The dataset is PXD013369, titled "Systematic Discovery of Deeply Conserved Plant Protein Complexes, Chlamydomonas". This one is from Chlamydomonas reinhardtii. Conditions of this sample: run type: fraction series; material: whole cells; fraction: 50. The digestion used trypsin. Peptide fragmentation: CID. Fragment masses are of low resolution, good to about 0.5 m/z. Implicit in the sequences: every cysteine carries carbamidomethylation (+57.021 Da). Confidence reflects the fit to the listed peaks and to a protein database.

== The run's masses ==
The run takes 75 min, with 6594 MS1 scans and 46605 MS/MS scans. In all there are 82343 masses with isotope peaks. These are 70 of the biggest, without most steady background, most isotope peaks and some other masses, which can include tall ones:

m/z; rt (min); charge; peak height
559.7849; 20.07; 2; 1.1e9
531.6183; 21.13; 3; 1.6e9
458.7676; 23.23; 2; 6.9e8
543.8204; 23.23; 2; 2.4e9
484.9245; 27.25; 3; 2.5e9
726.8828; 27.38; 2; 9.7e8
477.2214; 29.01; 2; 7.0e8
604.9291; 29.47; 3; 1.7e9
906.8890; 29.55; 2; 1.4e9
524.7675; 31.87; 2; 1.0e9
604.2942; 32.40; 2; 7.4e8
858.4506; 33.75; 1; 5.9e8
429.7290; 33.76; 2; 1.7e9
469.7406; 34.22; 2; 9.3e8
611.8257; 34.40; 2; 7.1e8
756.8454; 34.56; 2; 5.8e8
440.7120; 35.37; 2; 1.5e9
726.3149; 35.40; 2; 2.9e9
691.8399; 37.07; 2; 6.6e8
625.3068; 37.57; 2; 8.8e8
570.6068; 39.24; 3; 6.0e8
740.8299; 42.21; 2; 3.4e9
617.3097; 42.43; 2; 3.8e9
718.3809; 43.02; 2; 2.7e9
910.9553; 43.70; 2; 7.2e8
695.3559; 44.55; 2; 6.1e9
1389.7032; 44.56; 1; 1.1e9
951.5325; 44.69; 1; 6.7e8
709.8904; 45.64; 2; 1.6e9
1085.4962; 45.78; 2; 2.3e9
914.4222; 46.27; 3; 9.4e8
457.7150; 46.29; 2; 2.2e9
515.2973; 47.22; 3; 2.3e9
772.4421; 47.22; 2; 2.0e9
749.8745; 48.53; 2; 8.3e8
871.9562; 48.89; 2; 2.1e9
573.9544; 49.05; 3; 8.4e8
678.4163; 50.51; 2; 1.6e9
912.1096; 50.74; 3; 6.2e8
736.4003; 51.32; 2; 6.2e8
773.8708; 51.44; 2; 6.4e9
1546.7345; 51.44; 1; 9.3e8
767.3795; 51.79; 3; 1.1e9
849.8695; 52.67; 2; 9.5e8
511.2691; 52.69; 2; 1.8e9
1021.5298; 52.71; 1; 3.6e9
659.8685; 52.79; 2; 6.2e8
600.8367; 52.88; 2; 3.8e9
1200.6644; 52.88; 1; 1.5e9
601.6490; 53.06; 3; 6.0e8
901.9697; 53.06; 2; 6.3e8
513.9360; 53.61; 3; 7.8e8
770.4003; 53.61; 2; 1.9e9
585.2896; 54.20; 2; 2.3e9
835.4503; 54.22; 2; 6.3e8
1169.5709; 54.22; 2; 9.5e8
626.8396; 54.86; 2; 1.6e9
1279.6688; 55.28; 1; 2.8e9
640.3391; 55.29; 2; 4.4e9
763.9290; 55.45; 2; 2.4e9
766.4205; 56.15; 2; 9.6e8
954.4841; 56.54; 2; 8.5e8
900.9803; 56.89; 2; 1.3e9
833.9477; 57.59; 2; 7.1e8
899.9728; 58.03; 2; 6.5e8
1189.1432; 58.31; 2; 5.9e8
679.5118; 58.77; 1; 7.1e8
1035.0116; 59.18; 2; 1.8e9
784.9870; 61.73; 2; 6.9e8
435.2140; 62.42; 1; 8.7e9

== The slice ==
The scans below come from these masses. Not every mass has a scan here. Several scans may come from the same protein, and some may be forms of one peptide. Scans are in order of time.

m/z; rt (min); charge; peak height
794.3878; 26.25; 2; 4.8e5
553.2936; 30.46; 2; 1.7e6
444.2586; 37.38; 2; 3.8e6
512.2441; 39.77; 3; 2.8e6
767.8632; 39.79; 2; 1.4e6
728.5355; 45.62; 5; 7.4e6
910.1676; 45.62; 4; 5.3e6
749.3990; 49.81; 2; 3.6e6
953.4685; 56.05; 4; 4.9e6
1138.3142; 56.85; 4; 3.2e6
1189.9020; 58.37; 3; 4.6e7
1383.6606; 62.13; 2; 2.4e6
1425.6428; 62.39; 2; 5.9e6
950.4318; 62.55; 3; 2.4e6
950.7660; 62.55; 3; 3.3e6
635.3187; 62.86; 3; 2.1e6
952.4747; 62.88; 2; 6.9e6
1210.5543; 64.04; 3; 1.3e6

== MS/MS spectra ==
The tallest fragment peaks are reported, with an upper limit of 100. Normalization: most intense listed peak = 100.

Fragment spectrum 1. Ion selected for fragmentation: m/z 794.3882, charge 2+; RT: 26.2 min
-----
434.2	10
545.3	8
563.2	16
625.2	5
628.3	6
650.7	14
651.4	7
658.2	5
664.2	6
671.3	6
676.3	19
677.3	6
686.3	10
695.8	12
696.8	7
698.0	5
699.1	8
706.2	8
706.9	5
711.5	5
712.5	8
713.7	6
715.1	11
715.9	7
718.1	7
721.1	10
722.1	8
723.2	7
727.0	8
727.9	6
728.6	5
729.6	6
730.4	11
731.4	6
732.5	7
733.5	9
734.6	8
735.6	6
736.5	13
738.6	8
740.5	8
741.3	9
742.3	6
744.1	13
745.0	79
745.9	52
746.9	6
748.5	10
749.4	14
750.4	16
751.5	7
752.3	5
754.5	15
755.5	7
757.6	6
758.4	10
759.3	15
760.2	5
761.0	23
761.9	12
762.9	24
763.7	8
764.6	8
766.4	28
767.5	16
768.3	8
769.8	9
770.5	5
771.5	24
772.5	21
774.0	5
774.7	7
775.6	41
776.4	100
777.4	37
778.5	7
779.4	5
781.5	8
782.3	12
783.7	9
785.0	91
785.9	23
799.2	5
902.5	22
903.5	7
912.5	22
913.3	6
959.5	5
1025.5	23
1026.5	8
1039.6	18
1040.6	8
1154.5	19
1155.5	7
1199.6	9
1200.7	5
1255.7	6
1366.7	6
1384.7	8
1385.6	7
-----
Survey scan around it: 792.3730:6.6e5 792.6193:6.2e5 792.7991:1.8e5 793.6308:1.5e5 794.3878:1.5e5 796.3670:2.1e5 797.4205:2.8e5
Leading candidate: TGETCHIIIETEGK
Confidence: 0.99
Protein: Ferredoxin--NADP reductase, chloroplastic (PETH, P53991)
Peak labels:
m/z 785.0: p-H2O^2
m/z 1025.5: b9
m/z 912.5: b8
m/z 902.5: y8
m/z 1154.5: b10
m/z 676.3: y6
m/z 1039.6: y9
m/z 563.2: y5
m/z 744.1: y13^2
m/z 434.2: y4
m/z 686.3: b6
m/z 1199.6: y10
m/z 1040.6: y9 iso1
m/z 1384.7: b12
m/z 1026.5: b9 iso1
m/z 545.3: y5-H2O
m/z 1155.5: b10 iso1
m/z 1385.6: b12 iso1
m/z 903.5: y8 iso1
m/z 1255.7: b11
m/z 913.3: b8 iso1
m/z 1366.7: b12-H2O
m/z 677.3: y6 iso1
m/z 1200.7: y10 iso1

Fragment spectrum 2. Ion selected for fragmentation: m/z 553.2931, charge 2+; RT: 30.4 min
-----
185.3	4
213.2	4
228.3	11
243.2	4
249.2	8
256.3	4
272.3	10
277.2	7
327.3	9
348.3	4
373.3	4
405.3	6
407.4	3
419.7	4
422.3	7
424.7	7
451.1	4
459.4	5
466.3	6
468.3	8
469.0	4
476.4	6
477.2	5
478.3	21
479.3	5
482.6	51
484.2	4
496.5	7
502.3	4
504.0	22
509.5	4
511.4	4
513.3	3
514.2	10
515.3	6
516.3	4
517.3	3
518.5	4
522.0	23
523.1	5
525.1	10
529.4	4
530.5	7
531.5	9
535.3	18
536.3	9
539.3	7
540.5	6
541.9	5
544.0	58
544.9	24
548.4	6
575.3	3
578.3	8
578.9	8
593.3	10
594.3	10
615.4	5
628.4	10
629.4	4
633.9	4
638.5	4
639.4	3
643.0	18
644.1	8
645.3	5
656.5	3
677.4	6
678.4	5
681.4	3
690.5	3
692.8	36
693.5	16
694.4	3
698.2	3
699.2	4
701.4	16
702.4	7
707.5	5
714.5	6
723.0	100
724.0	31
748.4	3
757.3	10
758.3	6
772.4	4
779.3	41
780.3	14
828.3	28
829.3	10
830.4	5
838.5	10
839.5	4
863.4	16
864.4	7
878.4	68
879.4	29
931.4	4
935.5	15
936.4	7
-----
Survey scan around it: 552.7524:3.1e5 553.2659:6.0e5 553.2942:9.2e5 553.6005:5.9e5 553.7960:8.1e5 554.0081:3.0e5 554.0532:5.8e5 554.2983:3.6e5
Leading candidate: VKVWDMATR
Confidence: 0.98
Protein: Uncharacterized protein (CHLRE_11g468377v5, A0A2K3D855)
Peak labels:
m/z 878.4: y7
m/z 544.0: p-H2O^2
m/z 779.3: y6
m/z 879.4: y7 iso1
m/z 504.0: y8^2
m/z 478.3: y4
m/z 780.3: y6 iso1
m/z 228.3: b2
m/z 593.3: y5
m/z 628.4: b5
m/z 327.3: b3
m/z 479.3: y4 iso1
m/z 931.4: b8
m/z 629.4: b5 iso1
m/z 575.3: y5-H2O
m/z 513.3: b4

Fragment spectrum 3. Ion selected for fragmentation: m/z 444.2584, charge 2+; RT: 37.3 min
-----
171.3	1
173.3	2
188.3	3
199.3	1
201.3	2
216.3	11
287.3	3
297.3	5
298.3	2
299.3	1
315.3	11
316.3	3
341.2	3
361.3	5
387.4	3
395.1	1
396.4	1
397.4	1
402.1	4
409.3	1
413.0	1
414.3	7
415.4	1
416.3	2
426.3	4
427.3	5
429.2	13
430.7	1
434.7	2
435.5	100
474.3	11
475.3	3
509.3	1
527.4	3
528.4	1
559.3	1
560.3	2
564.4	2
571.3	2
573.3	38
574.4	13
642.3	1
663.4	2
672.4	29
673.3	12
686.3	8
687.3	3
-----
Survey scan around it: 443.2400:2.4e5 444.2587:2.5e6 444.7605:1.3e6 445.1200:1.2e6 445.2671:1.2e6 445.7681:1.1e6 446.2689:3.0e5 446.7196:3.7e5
Leading candidate: NTVVLWR
Confidence: 0.99
Protein: Uncharacterized protein (CHLRE_11g468377v5, A0A2K3D855)
Peak labels:
m/z 435.5: p-H2O^2
m/z 573.3: y4
m/z 672.4: y5
m/z 574.4: y4 iso1
m/z 673.3: y5 iso1
m/z 315.3: b3
m/z 216.3: b2
m/z 474.3: y3
m/z 414.3: b4
m/z 297.3: b3-H2O
m/z 361.3: y2
m/z 387.4: y6^2
m/z 188.3: a2
m/z 475.3: y3 iso1
m/z 527.4: b5
m/z 415.4: b4 iso1
m/z 528.4: b5 iso1

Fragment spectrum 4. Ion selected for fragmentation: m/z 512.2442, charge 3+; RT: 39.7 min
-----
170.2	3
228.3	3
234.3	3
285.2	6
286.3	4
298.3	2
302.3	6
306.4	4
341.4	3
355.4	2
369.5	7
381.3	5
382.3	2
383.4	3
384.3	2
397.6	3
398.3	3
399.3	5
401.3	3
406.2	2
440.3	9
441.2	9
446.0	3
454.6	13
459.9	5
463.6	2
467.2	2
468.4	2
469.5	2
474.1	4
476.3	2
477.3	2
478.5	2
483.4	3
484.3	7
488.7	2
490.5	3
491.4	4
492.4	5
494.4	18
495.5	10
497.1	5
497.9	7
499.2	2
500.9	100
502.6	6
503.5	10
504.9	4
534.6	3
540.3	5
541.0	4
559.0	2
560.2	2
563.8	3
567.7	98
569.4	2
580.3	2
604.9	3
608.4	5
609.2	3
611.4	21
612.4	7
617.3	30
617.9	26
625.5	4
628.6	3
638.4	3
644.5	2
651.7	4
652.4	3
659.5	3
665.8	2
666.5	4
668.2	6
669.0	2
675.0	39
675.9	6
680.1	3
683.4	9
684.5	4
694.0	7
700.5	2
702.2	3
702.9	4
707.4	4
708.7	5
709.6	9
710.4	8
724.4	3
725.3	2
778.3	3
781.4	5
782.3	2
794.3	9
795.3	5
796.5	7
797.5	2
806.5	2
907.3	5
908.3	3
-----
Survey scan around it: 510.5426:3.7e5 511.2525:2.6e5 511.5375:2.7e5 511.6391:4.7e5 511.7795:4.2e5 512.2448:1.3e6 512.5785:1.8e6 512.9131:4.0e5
Leading candidate: WDVTDHGLTEAYK
Confidence: 0.99
Protein: Uncharacterized protein (CHLRE_11g468377v5, A0A2K3D855)
Peak labels:
m/z 567.7: y10^2
m/z 675.0: y12^2
m/z 617.3: b5
m/z 611.4: y5
m/z 612.4: y5 iso1
m/z 302.3: b2
m/z 381.3: y3
m/z 724.4: y6
m/z 401.3: b3
m/z 725.3: y6 iso1

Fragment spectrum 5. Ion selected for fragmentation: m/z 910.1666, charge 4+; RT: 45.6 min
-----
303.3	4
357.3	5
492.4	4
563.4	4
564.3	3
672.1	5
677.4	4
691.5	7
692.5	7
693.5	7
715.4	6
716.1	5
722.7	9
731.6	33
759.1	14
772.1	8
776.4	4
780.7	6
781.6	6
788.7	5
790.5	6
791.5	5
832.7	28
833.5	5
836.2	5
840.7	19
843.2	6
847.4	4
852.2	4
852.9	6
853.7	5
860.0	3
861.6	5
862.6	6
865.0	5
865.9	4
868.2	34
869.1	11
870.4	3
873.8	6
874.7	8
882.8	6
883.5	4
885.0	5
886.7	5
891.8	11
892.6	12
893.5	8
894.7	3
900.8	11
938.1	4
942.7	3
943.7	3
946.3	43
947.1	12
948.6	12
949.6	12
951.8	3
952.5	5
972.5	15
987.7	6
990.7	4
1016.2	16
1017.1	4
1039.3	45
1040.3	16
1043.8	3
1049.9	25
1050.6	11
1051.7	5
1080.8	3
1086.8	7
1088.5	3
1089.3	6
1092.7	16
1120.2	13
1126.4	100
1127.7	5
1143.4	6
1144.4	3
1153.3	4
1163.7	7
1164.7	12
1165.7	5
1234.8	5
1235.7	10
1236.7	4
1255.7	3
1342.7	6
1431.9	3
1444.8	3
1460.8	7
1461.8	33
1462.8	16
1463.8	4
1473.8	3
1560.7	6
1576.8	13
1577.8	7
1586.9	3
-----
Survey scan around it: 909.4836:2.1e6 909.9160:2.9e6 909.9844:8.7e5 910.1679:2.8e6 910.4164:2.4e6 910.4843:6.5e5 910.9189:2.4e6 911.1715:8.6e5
Leading candidate: TCTQTMAADHTDQVWGVAFSSTGSHLASVGDDKR picked at isotope +1
Confidence: 0.98
Protein: Uncharacterized protein (CHLRE_11g468377v5, A0A2K3D855)
Peak labels:
m/z 1039.3: y20^2
m/z 946.3: y19^2
m/z 868.2: y17^2
m/z 1461.8: b13
m/z 731.6: b13^2
m/z 832.7: y16^2
m/z 1049.9: y30^3
m/z 1016.2: y29^3
m/z 1462.8: b13 iso1
m/z 972.5: y28^3
m/z 759.1: y15^2
m/z 948.6: y27^3 or b27-H2O^3
m/z 1342.7: y13
m/z 1560.7: b14
m/z 303.3: y2
m/z 776.4: y7
m/z 1088.5: y21^2

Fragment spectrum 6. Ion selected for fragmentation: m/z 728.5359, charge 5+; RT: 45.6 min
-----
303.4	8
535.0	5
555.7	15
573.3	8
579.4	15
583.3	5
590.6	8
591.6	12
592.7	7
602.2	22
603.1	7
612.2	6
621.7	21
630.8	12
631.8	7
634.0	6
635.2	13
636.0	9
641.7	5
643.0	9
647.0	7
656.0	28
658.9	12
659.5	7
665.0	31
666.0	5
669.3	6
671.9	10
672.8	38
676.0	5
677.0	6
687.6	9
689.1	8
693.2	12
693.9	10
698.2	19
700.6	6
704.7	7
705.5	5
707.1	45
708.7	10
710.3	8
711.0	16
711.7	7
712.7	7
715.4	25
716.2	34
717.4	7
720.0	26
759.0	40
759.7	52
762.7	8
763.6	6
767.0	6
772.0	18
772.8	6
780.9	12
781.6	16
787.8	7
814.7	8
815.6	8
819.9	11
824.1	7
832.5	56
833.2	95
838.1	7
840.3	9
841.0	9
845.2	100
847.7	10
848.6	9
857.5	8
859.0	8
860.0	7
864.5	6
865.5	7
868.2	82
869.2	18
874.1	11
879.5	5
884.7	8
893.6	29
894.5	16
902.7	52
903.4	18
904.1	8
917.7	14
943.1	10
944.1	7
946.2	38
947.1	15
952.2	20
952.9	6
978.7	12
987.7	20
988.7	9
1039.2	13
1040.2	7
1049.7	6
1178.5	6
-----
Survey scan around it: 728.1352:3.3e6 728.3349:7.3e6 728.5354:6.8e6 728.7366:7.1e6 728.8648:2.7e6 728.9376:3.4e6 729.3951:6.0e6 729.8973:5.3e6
Leading candidate: TCTQTMAADHTDQVWGVAFSSTGSHLASVGDDKR picked at isotope +2
Confidence: 0.98
Protein: Uncharacterized protein (CHLRE_11g468377v5, A0A2K3D855)
Peak labels:
m/z 868.2: y17^2
m/z 832.5: y16^2
m/z 902.7: b16^2
m/z 759.0: y15^2
m/z 946.2: y19^2
m/z 715.4: y14^2
m/z 952.2: b17^2
m/z 987.7: b18^2
m/z 917.7: y18^2
m/z 1039.2: y20^2
m/z 978.7: b18-H2O^2
m/z 780.9: b14^2
m/z 693.2: y20^3
m/z 874.1: b15^2
m/z 671.9: y13^2
m/z 865.5: b8

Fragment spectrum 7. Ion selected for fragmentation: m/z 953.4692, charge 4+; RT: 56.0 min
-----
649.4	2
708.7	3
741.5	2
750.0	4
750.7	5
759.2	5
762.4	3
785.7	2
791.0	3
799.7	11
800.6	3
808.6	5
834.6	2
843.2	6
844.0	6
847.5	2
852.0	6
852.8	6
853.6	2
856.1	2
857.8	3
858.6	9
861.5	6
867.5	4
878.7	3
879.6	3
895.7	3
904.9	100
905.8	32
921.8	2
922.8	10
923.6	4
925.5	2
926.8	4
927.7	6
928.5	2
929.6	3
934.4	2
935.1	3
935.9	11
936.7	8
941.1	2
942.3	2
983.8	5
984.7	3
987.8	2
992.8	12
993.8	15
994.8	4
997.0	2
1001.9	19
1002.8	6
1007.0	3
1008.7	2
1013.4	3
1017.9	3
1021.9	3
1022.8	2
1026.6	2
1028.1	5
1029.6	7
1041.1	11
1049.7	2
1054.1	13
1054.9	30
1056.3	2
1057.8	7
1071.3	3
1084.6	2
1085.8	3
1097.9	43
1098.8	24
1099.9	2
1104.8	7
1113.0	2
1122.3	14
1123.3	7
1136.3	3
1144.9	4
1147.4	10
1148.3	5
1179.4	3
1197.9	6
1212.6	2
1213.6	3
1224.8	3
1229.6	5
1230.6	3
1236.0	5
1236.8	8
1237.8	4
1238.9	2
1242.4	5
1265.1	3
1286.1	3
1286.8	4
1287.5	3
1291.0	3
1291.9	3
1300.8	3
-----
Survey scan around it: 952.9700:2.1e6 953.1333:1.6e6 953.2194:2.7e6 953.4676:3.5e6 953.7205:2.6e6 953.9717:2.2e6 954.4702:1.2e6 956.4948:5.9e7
Leading candidate: QYDTIAHDEGVWTVSWIPGTQSLFTGSVDESVKR picked at isotope +2
Confidence: 0.70
Close rivals: something unlisted (0.30)
Protein: Uncharacterized protein (CHLRE_11g468377v5, A0A2K3D855), if the peptide is right
Peak labels:
m/z 904.9: y17^2
m/z 1097.9: y20^2
m/z 1001.9: b17^2
m/z 1054.1: y19^2
m/z 992.8: b17-H2O^2 or b17-NH3^2
m/z 1041.1: b18-H2O^2
m/z 1147.4: y21^2
m/z 1236.8: b22^2
m/z 1229.6: b11
m/z 1230.6: b11 iso1

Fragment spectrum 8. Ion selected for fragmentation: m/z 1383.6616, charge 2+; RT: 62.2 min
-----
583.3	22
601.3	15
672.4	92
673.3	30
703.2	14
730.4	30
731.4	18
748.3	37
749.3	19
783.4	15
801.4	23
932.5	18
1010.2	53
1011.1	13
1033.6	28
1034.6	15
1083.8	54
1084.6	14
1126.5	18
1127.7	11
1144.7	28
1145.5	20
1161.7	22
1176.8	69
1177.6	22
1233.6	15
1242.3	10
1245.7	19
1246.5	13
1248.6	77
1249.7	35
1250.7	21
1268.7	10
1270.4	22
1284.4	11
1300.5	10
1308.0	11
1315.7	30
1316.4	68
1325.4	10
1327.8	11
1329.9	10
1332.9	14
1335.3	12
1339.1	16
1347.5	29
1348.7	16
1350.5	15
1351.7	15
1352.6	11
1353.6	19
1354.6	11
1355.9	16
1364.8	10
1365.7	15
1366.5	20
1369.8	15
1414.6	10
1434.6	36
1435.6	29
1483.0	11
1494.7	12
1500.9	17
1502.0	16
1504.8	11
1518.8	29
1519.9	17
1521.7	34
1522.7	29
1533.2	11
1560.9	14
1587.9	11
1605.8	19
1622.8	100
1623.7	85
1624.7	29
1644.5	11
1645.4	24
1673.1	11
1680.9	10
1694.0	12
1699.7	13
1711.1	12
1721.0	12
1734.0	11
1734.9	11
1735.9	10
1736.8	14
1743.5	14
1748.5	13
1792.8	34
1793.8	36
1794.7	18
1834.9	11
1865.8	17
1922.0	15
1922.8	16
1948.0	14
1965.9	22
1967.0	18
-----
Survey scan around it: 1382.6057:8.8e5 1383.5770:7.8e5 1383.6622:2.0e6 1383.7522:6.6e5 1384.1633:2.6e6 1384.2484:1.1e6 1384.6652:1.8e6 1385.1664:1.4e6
Leading candidate: ETAIWFPEGITSWSQTMEPWLKE
Confidence: 0.99
Protein: Nucleoside diphosphate kinase (CHLRE_07g325734v5, A0A2K3DJF1)
Peak labels:
m/z 1622.8: y13
m/z 672.4: y5
m/z 1623.7: y13 iso1
m/z 1248.6: y10
m/z 1176.8: y19^2
m/z 1083.8: y18^2
m/z 1010.2: y17^2
m/z 748.3: b6
m/z 1793.8: y15 iso1
m/z 1434.6: y11
m/z 1249.7: y10 iso1
m/z 1792.8: y15
m/z 1521.7: y12
m/z 730.4: b6-H2O
m/z 673.3: y5 iso1
m/z 1435.6: y11 iso1
m/z 1518.8: b13
m/z 1522.7: y12 iso1
m/z 1033.6: y8
m/z 801.4: y6
m/z 583.3: b5-H2O
m/z 1161.7: y9
m/z 1965.9: b17
m/z 1605.8: b14
m/z 1245.7: b11
m/z 749.3: b6 iso1
m/z 1967.0: b17 iso1
m/z 932.5: y7
m/z 1126.5: b10-H2O
m/z 731.4: b6-H2O iso1
m/z 1519.9: b13 iso1
m/z 1922.0: y16
m/z 1034.6: y8 iso1
m/z 783.4: y6-H2O
m/z 601.3: b5
m/z 1246.5: b11 iso1
m/z 1834.9: b16
m/z 1127.7: b10-H2O iso1
m/z 1734.9: b15 iso1
m/z 1734.0: b15
m/z 1735.9: y14
m/z 1268.7: y21^2

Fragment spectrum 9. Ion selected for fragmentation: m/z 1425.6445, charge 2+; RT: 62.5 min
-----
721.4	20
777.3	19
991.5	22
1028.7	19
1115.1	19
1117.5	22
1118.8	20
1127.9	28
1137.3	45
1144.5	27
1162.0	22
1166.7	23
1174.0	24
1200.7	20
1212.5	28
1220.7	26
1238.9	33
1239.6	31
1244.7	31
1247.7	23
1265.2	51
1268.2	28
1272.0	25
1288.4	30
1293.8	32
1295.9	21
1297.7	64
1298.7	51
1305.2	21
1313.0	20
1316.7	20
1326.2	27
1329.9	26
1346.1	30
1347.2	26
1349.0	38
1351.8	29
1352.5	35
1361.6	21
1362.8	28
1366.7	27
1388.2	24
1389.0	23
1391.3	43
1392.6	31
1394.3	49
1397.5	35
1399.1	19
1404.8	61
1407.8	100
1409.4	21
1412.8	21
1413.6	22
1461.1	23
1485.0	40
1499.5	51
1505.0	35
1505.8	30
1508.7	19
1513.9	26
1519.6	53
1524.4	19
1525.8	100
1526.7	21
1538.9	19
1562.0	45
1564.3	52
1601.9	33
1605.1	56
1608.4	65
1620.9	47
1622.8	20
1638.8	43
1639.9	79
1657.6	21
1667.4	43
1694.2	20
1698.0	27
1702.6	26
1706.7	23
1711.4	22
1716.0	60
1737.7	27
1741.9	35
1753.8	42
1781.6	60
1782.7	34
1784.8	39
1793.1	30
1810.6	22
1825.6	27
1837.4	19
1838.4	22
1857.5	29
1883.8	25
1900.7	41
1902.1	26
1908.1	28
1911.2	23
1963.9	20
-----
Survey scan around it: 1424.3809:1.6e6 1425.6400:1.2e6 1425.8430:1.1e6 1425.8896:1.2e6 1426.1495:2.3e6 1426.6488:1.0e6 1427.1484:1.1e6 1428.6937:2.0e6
Leading candidate: VEEYADEIFDLLDNGAHMYFCGLK picked at isotope +1
Confidence: 0.75
Close rivals: something unlisted (0.25)
Protein: Ferredoxin--NADP reductase, chloroplastic (PETH, P53991), if the peptide is right
Peak labels:
m/z 1525.8: y13
m/z 1297.7: y11
m/z 1298.7: y11 iso1
m/z 1638.8: y14
m/z 1753.8: y15
m/z 1900.7: y16
m/z 1883.8: y16-NH3
m/z 1706.7: b15-NH3
m/z 1526.7: y13 iso1
m/z 1412.8: y12
m/z 1508.7: y13-NH3

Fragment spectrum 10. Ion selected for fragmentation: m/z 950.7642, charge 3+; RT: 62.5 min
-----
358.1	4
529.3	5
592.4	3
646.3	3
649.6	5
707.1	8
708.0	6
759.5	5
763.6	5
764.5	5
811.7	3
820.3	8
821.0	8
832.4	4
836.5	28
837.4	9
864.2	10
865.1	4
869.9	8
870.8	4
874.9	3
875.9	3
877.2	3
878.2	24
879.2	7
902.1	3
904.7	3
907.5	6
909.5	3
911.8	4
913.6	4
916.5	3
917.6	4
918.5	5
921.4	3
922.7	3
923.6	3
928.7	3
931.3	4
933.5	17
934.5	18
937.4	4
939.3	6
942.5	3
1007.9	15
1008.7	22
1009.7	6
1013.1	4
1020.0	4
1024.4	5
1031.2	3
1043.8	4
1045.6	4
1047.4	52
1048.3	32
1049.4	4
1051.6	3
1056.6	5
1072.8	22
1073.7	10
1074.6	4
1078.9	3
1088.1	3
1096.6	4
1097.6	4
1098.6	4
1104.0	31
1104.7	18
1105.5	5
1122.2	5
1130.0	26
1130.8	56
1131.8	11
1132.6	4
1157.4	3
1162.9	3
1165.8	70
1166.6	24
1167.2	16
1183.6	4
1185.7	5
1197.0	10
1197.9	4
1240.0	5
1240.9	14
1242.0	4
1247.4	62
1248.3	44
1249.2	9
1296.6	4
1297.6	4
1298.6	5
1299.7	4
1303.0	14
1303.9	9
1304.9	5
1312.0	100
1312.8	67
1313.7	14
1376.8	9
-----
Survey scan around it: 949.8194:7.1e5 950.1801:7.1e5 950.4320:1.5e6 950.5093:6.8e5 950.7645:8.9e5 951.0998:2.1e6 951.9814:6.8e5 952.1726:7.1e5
Leading candidate: VEEYADEIFDLLDN[+0.9840]GAHMYFCGLK
Confidence: 0.85
Close rivals: something unlisted (0.15)
Protein: Ferredoxin--NADP reductase, chloroplastic (PETH, P53991)
Peak labels:
m/z 1312.0: y22^2
m/z 1165.8: y20^2
m/z 1247.4: y21^2
m/z 836.5: b7
m/z 1130.0: y19^2
m/z 878.2: y15^2
m/z 1166.6: y10-NH3
m/z 1072.8: y18^2
m/z 1007.9: y17^2
m/z 837.4: b7 iso1
m/z 820.3: y14^2
m/z 707.1: b6 or y12^2
m/z 1298.6: y11
m/z 918.5: y7
m/z 358.1: b3
m/z 1183.6: y10
m/z 1299.7: y11 iso1
m/z 1096.6: b9

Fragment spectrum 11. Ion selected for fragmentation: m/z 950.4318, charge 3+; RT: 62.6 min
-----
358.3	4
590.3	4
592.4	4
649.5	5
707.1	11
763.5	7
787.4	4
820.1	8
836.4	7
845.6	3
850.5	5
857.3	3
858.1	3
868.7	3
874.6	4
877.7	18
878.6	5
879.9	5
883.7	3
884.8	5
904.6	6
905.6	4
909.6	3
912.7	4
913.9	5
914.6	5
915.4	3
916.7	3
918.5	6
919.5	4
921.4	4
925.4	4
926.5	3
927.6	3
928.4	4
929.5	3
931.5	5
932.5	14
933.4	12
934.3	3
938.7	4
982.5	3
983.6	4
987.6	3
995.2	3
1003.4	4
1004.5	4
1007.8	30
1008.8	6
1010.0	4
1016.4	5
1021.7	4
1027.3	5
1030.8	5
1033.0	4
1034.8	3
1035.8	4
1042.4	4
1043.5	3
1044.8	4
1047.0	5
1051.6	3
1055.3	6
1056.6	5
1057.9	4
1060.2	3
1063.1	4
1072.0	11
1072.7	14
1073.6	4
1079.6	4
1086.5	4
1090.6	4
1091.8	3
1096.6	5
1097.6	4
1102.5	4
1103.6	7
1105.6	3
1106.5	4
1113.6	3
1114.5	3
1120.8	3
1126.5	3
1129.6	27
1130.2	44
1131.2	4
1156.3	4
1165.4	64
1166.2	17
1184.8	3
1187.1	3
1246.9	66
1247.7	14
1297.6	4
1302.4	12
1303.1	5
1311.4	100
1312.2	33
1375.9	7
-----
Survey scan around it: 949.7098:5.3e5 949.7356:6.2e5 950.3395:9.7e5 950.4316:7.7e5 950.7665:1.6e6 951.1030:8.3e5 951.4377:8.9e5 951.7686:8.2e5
Against scan 10, this peptide measures about 1.00 Da lighter. Shared peaks include scan 10's b7, y7, y14^2, y17^2, y19^2 and y21^2.
Leading candidate: VEEYADEIFDLLDNGAHMYFCGLK
Confidence: 0.99
Protein: Ferredoxin--NADP reductase, chloroplastic (PETH, P53991)
Peak labels:
m/z 1311.4: y22^2
m/z 1246.9: y21^2
m/z 1165.4: y20^2 or y10-H2O
m/z 1007.8: y17^2
m/z 1129.6: y19^2
m/z 877.7: y15^2
m/z 1302.4: y22-H2O^2 or y22-NH3^2
m/z 707.1: b6 or y12^2
m/z 1072.0: y18^2
m/z 820.1: y14^2
m/z 836.4: b7
m/z 918.5: y7
m/z 1055.3: y8
m/z 919.5: y7 iso1
m/z 1297.6: y11
m/z 787.4: y6
m/z 1126.5: y9

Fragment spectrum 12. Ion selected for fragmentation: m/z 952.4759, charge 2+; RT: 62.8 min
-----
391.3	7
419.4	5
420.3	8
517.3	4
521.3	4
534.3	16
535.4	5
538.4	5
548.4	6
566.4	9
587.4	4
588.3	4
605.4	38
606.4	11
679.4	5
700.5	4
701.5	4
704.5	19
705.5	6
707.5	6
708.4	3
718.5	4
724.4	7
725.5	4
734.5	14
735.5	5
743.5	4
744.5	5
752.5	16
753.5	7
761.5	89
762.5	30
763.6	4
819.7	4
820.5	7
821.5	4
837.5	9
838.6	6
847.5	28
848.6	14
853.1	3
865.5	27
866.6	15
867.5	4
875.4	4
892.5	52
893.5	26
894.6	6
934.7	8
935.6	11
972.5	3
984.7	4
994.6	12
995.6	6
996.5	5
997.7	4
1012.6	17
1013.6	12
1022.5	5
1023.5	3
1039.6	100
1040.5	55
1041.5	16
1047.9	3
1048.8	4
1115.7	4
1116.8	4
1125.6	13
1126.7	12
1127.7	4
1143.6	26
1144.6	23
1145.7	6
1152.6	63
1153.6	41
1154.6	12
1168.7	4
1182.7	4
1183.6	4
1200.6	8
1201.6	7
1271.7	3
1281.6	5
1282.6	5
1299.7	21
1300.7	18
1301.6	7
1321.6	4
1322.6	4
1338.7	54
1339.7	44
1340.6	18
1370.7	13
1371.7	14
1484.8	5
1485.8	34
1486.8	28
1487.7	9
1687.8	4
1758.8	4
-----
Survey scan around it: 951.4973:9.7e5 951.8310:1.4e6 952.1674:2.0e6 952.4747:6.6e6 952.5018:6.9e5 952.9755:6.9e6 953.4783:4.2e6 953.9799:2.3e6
Leading candidate: FTGLFWLFMGVANSDAK
Confidence: 0.99
Protein: a variant or close relative of Ferredoxin--NADP reductase, chloroplastic (PETH, P53991)
Peak labels:
m/z 1039.6: y10
m/z 761.5: y8
m/z 1152.6: y11
m/z 1040.5: y10 iso1
m/z 1338.7: y12
m/z 892.5: y9
m/z 1339.7: y12 iso1
m/z 1153.6: y11 iso1
m/z 605.4: y6
m/z 1485.8: y13
m/z 762.5: y8 iso1
m/z 847.5: b7-H2O
m/z 1486.8: y13 iso1
m/z 865.5: b7
m/z 1143.6: b9
m/z 893.5: y9 iso1
m/z 1144.6: b9 iso1
m/z 1299.7: b11
m/z 704.5: y7
m/z 1300.7: b11 iso1
m/z 1012.6: b8
m/z 752.5: b6
m/z 534.3: y5
m/z 866.6: b7 iso1
m/z 848.6: b7-H2O iso1
m/z 734.5: b6-H2O or y13-H2O^2
m/z 1371.7: b12 iso1
m/z 1125.6: b9-H2O
m/z 1370.7: b12
m/z 1013.6: b8 iso1
m/z 1126.7: b9-H2O iso1
m/z 994.6: b8-H2O
m/z 606.4: y6 iso1
m/z 566.4: b5
m/z 837.5: a7
m/z 1200.6: b10
m/z 420.3: y4
m/z 753.5: b6 iso1
m/z 1201.6: b10 iso1
m/z 724.4: a6
m/z 391.3: a4
m/z 548.4: b5-H2O
m/z 995.6: b8-H2O iso1
m/z 705.5: y7 iso1
m/z 1022.5: y10-NH3
m/z 538.4: a5
m/z 1281.6: b11-H2O
m/z 419.4: b4
m/z 1484.8: b13
m/z 535.4: y5 iso1
m/z 744.5: y8-NH3
m/z 1321.6: y12-NH3
m/z 587.4: y6-H2O
m/z 1115.7: a9
m/z 1182.7: b10-H2O
m/z 517.3: y5-NH3
m/z 875.4: y9-NH3
m/z 1322.6: y12-NH3 iso1
m/z 1023.5: y10-NH3 iso1

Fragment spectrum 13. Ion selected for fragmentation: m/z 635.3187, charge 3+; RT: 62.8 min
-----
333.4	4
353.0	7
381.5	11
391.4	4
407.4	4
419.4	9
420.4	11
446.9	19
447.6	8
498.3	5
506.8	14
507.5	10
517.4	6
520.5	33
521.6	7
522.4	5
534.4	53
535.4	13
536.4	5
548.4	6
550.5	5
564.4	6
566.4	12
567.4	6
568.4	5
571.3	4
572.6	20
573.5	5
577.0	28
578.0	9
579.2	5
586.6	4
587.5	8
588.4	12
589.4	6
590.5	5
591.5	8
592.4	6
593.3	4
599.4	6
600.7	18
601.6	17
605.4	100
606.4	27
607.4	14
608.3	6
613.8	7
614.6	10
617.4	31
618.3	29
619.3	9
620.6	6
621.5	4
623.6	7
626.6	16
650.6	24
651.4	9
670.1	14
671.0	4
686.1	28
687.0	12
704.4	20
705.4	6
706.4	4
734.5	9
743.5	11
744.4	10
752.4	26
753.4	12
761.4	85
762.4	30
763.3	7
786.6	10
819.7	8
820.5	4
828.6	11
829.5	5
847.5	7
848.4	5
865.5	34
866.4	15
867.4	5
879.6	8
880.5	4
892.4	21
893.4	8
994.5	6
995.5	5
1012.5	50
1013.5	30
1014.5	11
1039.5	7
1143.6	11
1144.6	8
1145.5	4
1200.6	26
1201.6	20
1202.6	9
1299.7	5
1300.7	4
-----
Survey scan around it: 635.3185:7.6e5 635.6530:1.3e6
Same neutral mass as scan 12, in a different charge state and at about the same time. The peaks in common include that scan's b10, b11, y5, y6, y7, y8, y9 and y10.
Leading candidate: FTGLFWLFMGVANSDAK
Confidence: 0.99
Protein: a variant or close relative of Ferredoxin--NADP reductase, chloroplastic (PETH, P53991)
Peak labels:
m/z 605.4: y6
m/z 761.4: y8
m/z 534.4: y5
m/z 1012.5: b8
m/z 865.5: b7
m/z 520.5: y10^2
m/z 762.4: y8 iso1
m/z 1013.5: b8 iso1
m/z 577.0: y11^2
m/z 686.1: b12^2
m/z 606.4: y6 iso1
m/z 752.4: b6
m/z 1200.6: b10
m/z 650.6: b11^2
m/z 892.4: y9
m/z 704.4: y7
m/z 572.6: b9^2
m/z 1201.6: b10 iso1
m/z 446.9: y9^2
m/z 600.7: b10^2
m/z 866.4: b7 iso1
m/z 506.8: b8^2
m/z 670.1: y12^2
m/z 535.4: y5 iso1
m/z 566.4: b5
m/z 753.4: b6 iso1
m/z 1143.6: b9
m/z 828.6: y15^2
m/z 381.5: y8^2
m/z 743.5: y13^2
m/z 786.6: b14^2
m/z 893.4: y9 iso1
m/z 1144.6: b9 iso1
m/z 1039.5: y10
m/z 847.5: b7-H2O
m/z 548.4: b5-H2O
m/z 567.4: b5 iso1
m/z 994.5: b8-H2O
m/z 705.4: y7 iso1
m/z 1299.7: b11
m/z 995.5: b8-H2O iso1
m/z 1300.7: b11 iso1

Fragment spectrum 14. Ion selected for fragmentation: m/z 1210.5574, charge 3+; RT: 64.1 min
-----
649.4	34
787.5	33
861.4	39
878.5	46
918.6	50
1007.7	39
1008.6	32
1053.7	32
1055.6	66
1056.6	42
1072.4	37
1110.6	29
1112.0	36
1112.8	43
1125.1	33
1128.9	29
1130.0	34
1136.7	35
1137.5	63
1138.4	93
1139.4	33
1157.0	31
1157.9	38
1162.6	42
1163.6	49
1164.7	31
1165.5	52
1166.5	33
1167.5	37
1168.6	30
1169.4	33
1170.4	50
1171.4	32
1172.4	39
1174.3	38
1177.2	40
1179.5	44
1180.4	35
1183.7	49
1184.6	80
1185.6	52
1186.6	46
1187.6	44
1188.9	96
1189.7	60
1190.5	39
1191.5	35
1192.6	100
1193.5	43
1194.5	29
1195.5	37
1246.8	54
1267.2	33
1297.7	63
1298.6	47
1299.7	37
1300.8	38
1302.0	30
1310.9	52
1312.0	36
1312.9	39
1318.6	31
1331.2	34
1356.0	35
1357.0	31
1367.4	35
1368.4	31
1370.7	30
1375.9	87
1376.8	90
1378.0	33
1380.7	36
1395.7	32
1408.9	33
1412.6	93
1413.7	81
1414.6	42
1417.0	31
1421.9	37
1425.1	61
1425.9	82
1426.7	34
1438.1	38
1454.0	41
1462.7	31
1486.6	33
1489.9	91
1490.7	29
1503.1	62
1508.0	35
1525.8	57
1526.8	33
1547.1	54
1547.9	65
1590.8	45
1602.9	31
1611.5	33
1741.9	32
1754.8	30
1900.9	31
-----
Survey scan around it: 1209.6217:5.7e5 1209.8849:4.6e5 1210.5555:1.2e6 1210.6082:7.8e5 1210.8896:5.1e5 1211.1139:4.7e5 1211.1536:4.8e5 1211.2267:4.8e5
Leading candidate: MYIQDKVEEYADEIFDLLDN[+0.9840]GAHMYFCGLK picked at isotope +1
Confidence: 0.75
Close rivals: MYIQDKVEEYADEIFDLLDNGAHMYFCGLK picked at isotope +2 (0.05); something unlisted (0.20)
Protein: Ferredoxin--NADP reductase, chloroplastic (PETH, P53991)
Peak labels (top candidate):
m/z 1489.9: y25^2
m/z 1425.9: y24^2
m/z 1055.6: y8
m/z 1165.5: y20^2 or y10-H2O
m/z 918.6: y7
m/z 1183.7: y10
m/z 1056.6: y8 iso1
m/z 1007.7: b8
m/z 1421.9: b24^2
m/z 1136.7: b9
m/z 1130.0: y19^2
m/z 787.5: y6
m/z 1611.5: y27^2
m/z 1741.9: b29^2
m/z 1754.8: y15
m/z 1370.7: b11

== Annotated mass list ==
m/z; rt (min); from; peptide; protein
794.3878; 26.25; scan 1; TGETCHIIIETEGK; PETH
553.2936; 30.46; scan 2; VKVWDMATR; Uncharacterized protein (A0A2K3D855)
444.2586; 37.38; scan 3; NTVVLWR; Uncharacterized protein (A0A2K3D855)
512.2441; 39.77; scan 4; WDVTDHGLTEAYK; Uncharacterized protein (A0A2K3D855)
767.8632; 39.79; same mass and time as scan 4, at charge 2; WDVTDHGLTEAYK; Uncharacterized protein (A0A2K3D855)
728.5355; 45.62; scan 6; TCTQTMAADHTDQVWGVAFSSTGSHLASVGDDKR picked at isotope +2; Uncharacterized protein (A0A2K3D855)
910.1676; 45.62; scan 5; TCTQTMAADHTDQVWGVAFSSTGSHLASVGDDKR picked at isotope +1; Uncharacterized protein (A0A2K3D855)
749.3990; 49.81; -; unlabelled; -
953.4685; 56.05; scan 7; QYDTIAHDEGVWTVSWIPGTQSLFTGSVDESVKR picked at isotope +2 (uncertain); Uncharacterized protein (A0A2K3D855), if the peptide is right
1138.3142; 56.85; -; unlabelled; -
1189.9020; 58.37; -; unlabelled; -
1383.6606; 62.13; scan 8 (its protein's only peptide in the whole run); ETAIWFPEGITSWSQTMEPWLKE; Nucleoside diphosphate kinase (A0A2K3DJF1) (rests on one peptide)
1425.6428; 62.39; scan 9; VEEYADEIFDLLDNGAHMYFCGLK picked at isotope +1 (uncertain); PETH, if the peptide is right
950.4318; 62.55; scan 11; VEEYADEIFDLLDNGAHMYFCGLK; PETH
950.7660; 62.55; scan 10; VEEYADEIFDLLDN[+0.9840]GAHMYFCGLK; PETH
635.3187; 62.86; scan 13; FTGLFWLFMGVANSDAK; a variant or close relative of PETH
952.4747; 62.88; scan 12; FTGLFWLFMGVANSDAK; a variant or close relative of PETH
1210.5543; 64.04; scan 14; MYIQDKVEEYADEIFDLLDN[+0.9840]GAHMYFCGLK picked at isotope +1 (uncertain); PETH

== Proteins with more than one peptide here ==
- Scans 1, 10, 11, 12, 13 and 14: 4 peptides of Ferredoxin--NADP reductase, chloroplastic (PETH, P53991) or of its close relatives. Scan 9 may belong here too.
- Scans 2, 3, 4, 5 and 6: 4 peptides of Uncharacterized protein (CHLRE_11g468377v5, A0A2K3D855). These scans cover residues 41-53, 126-132 and 267-309 of its 316 residues. Scan 7 may belong here too.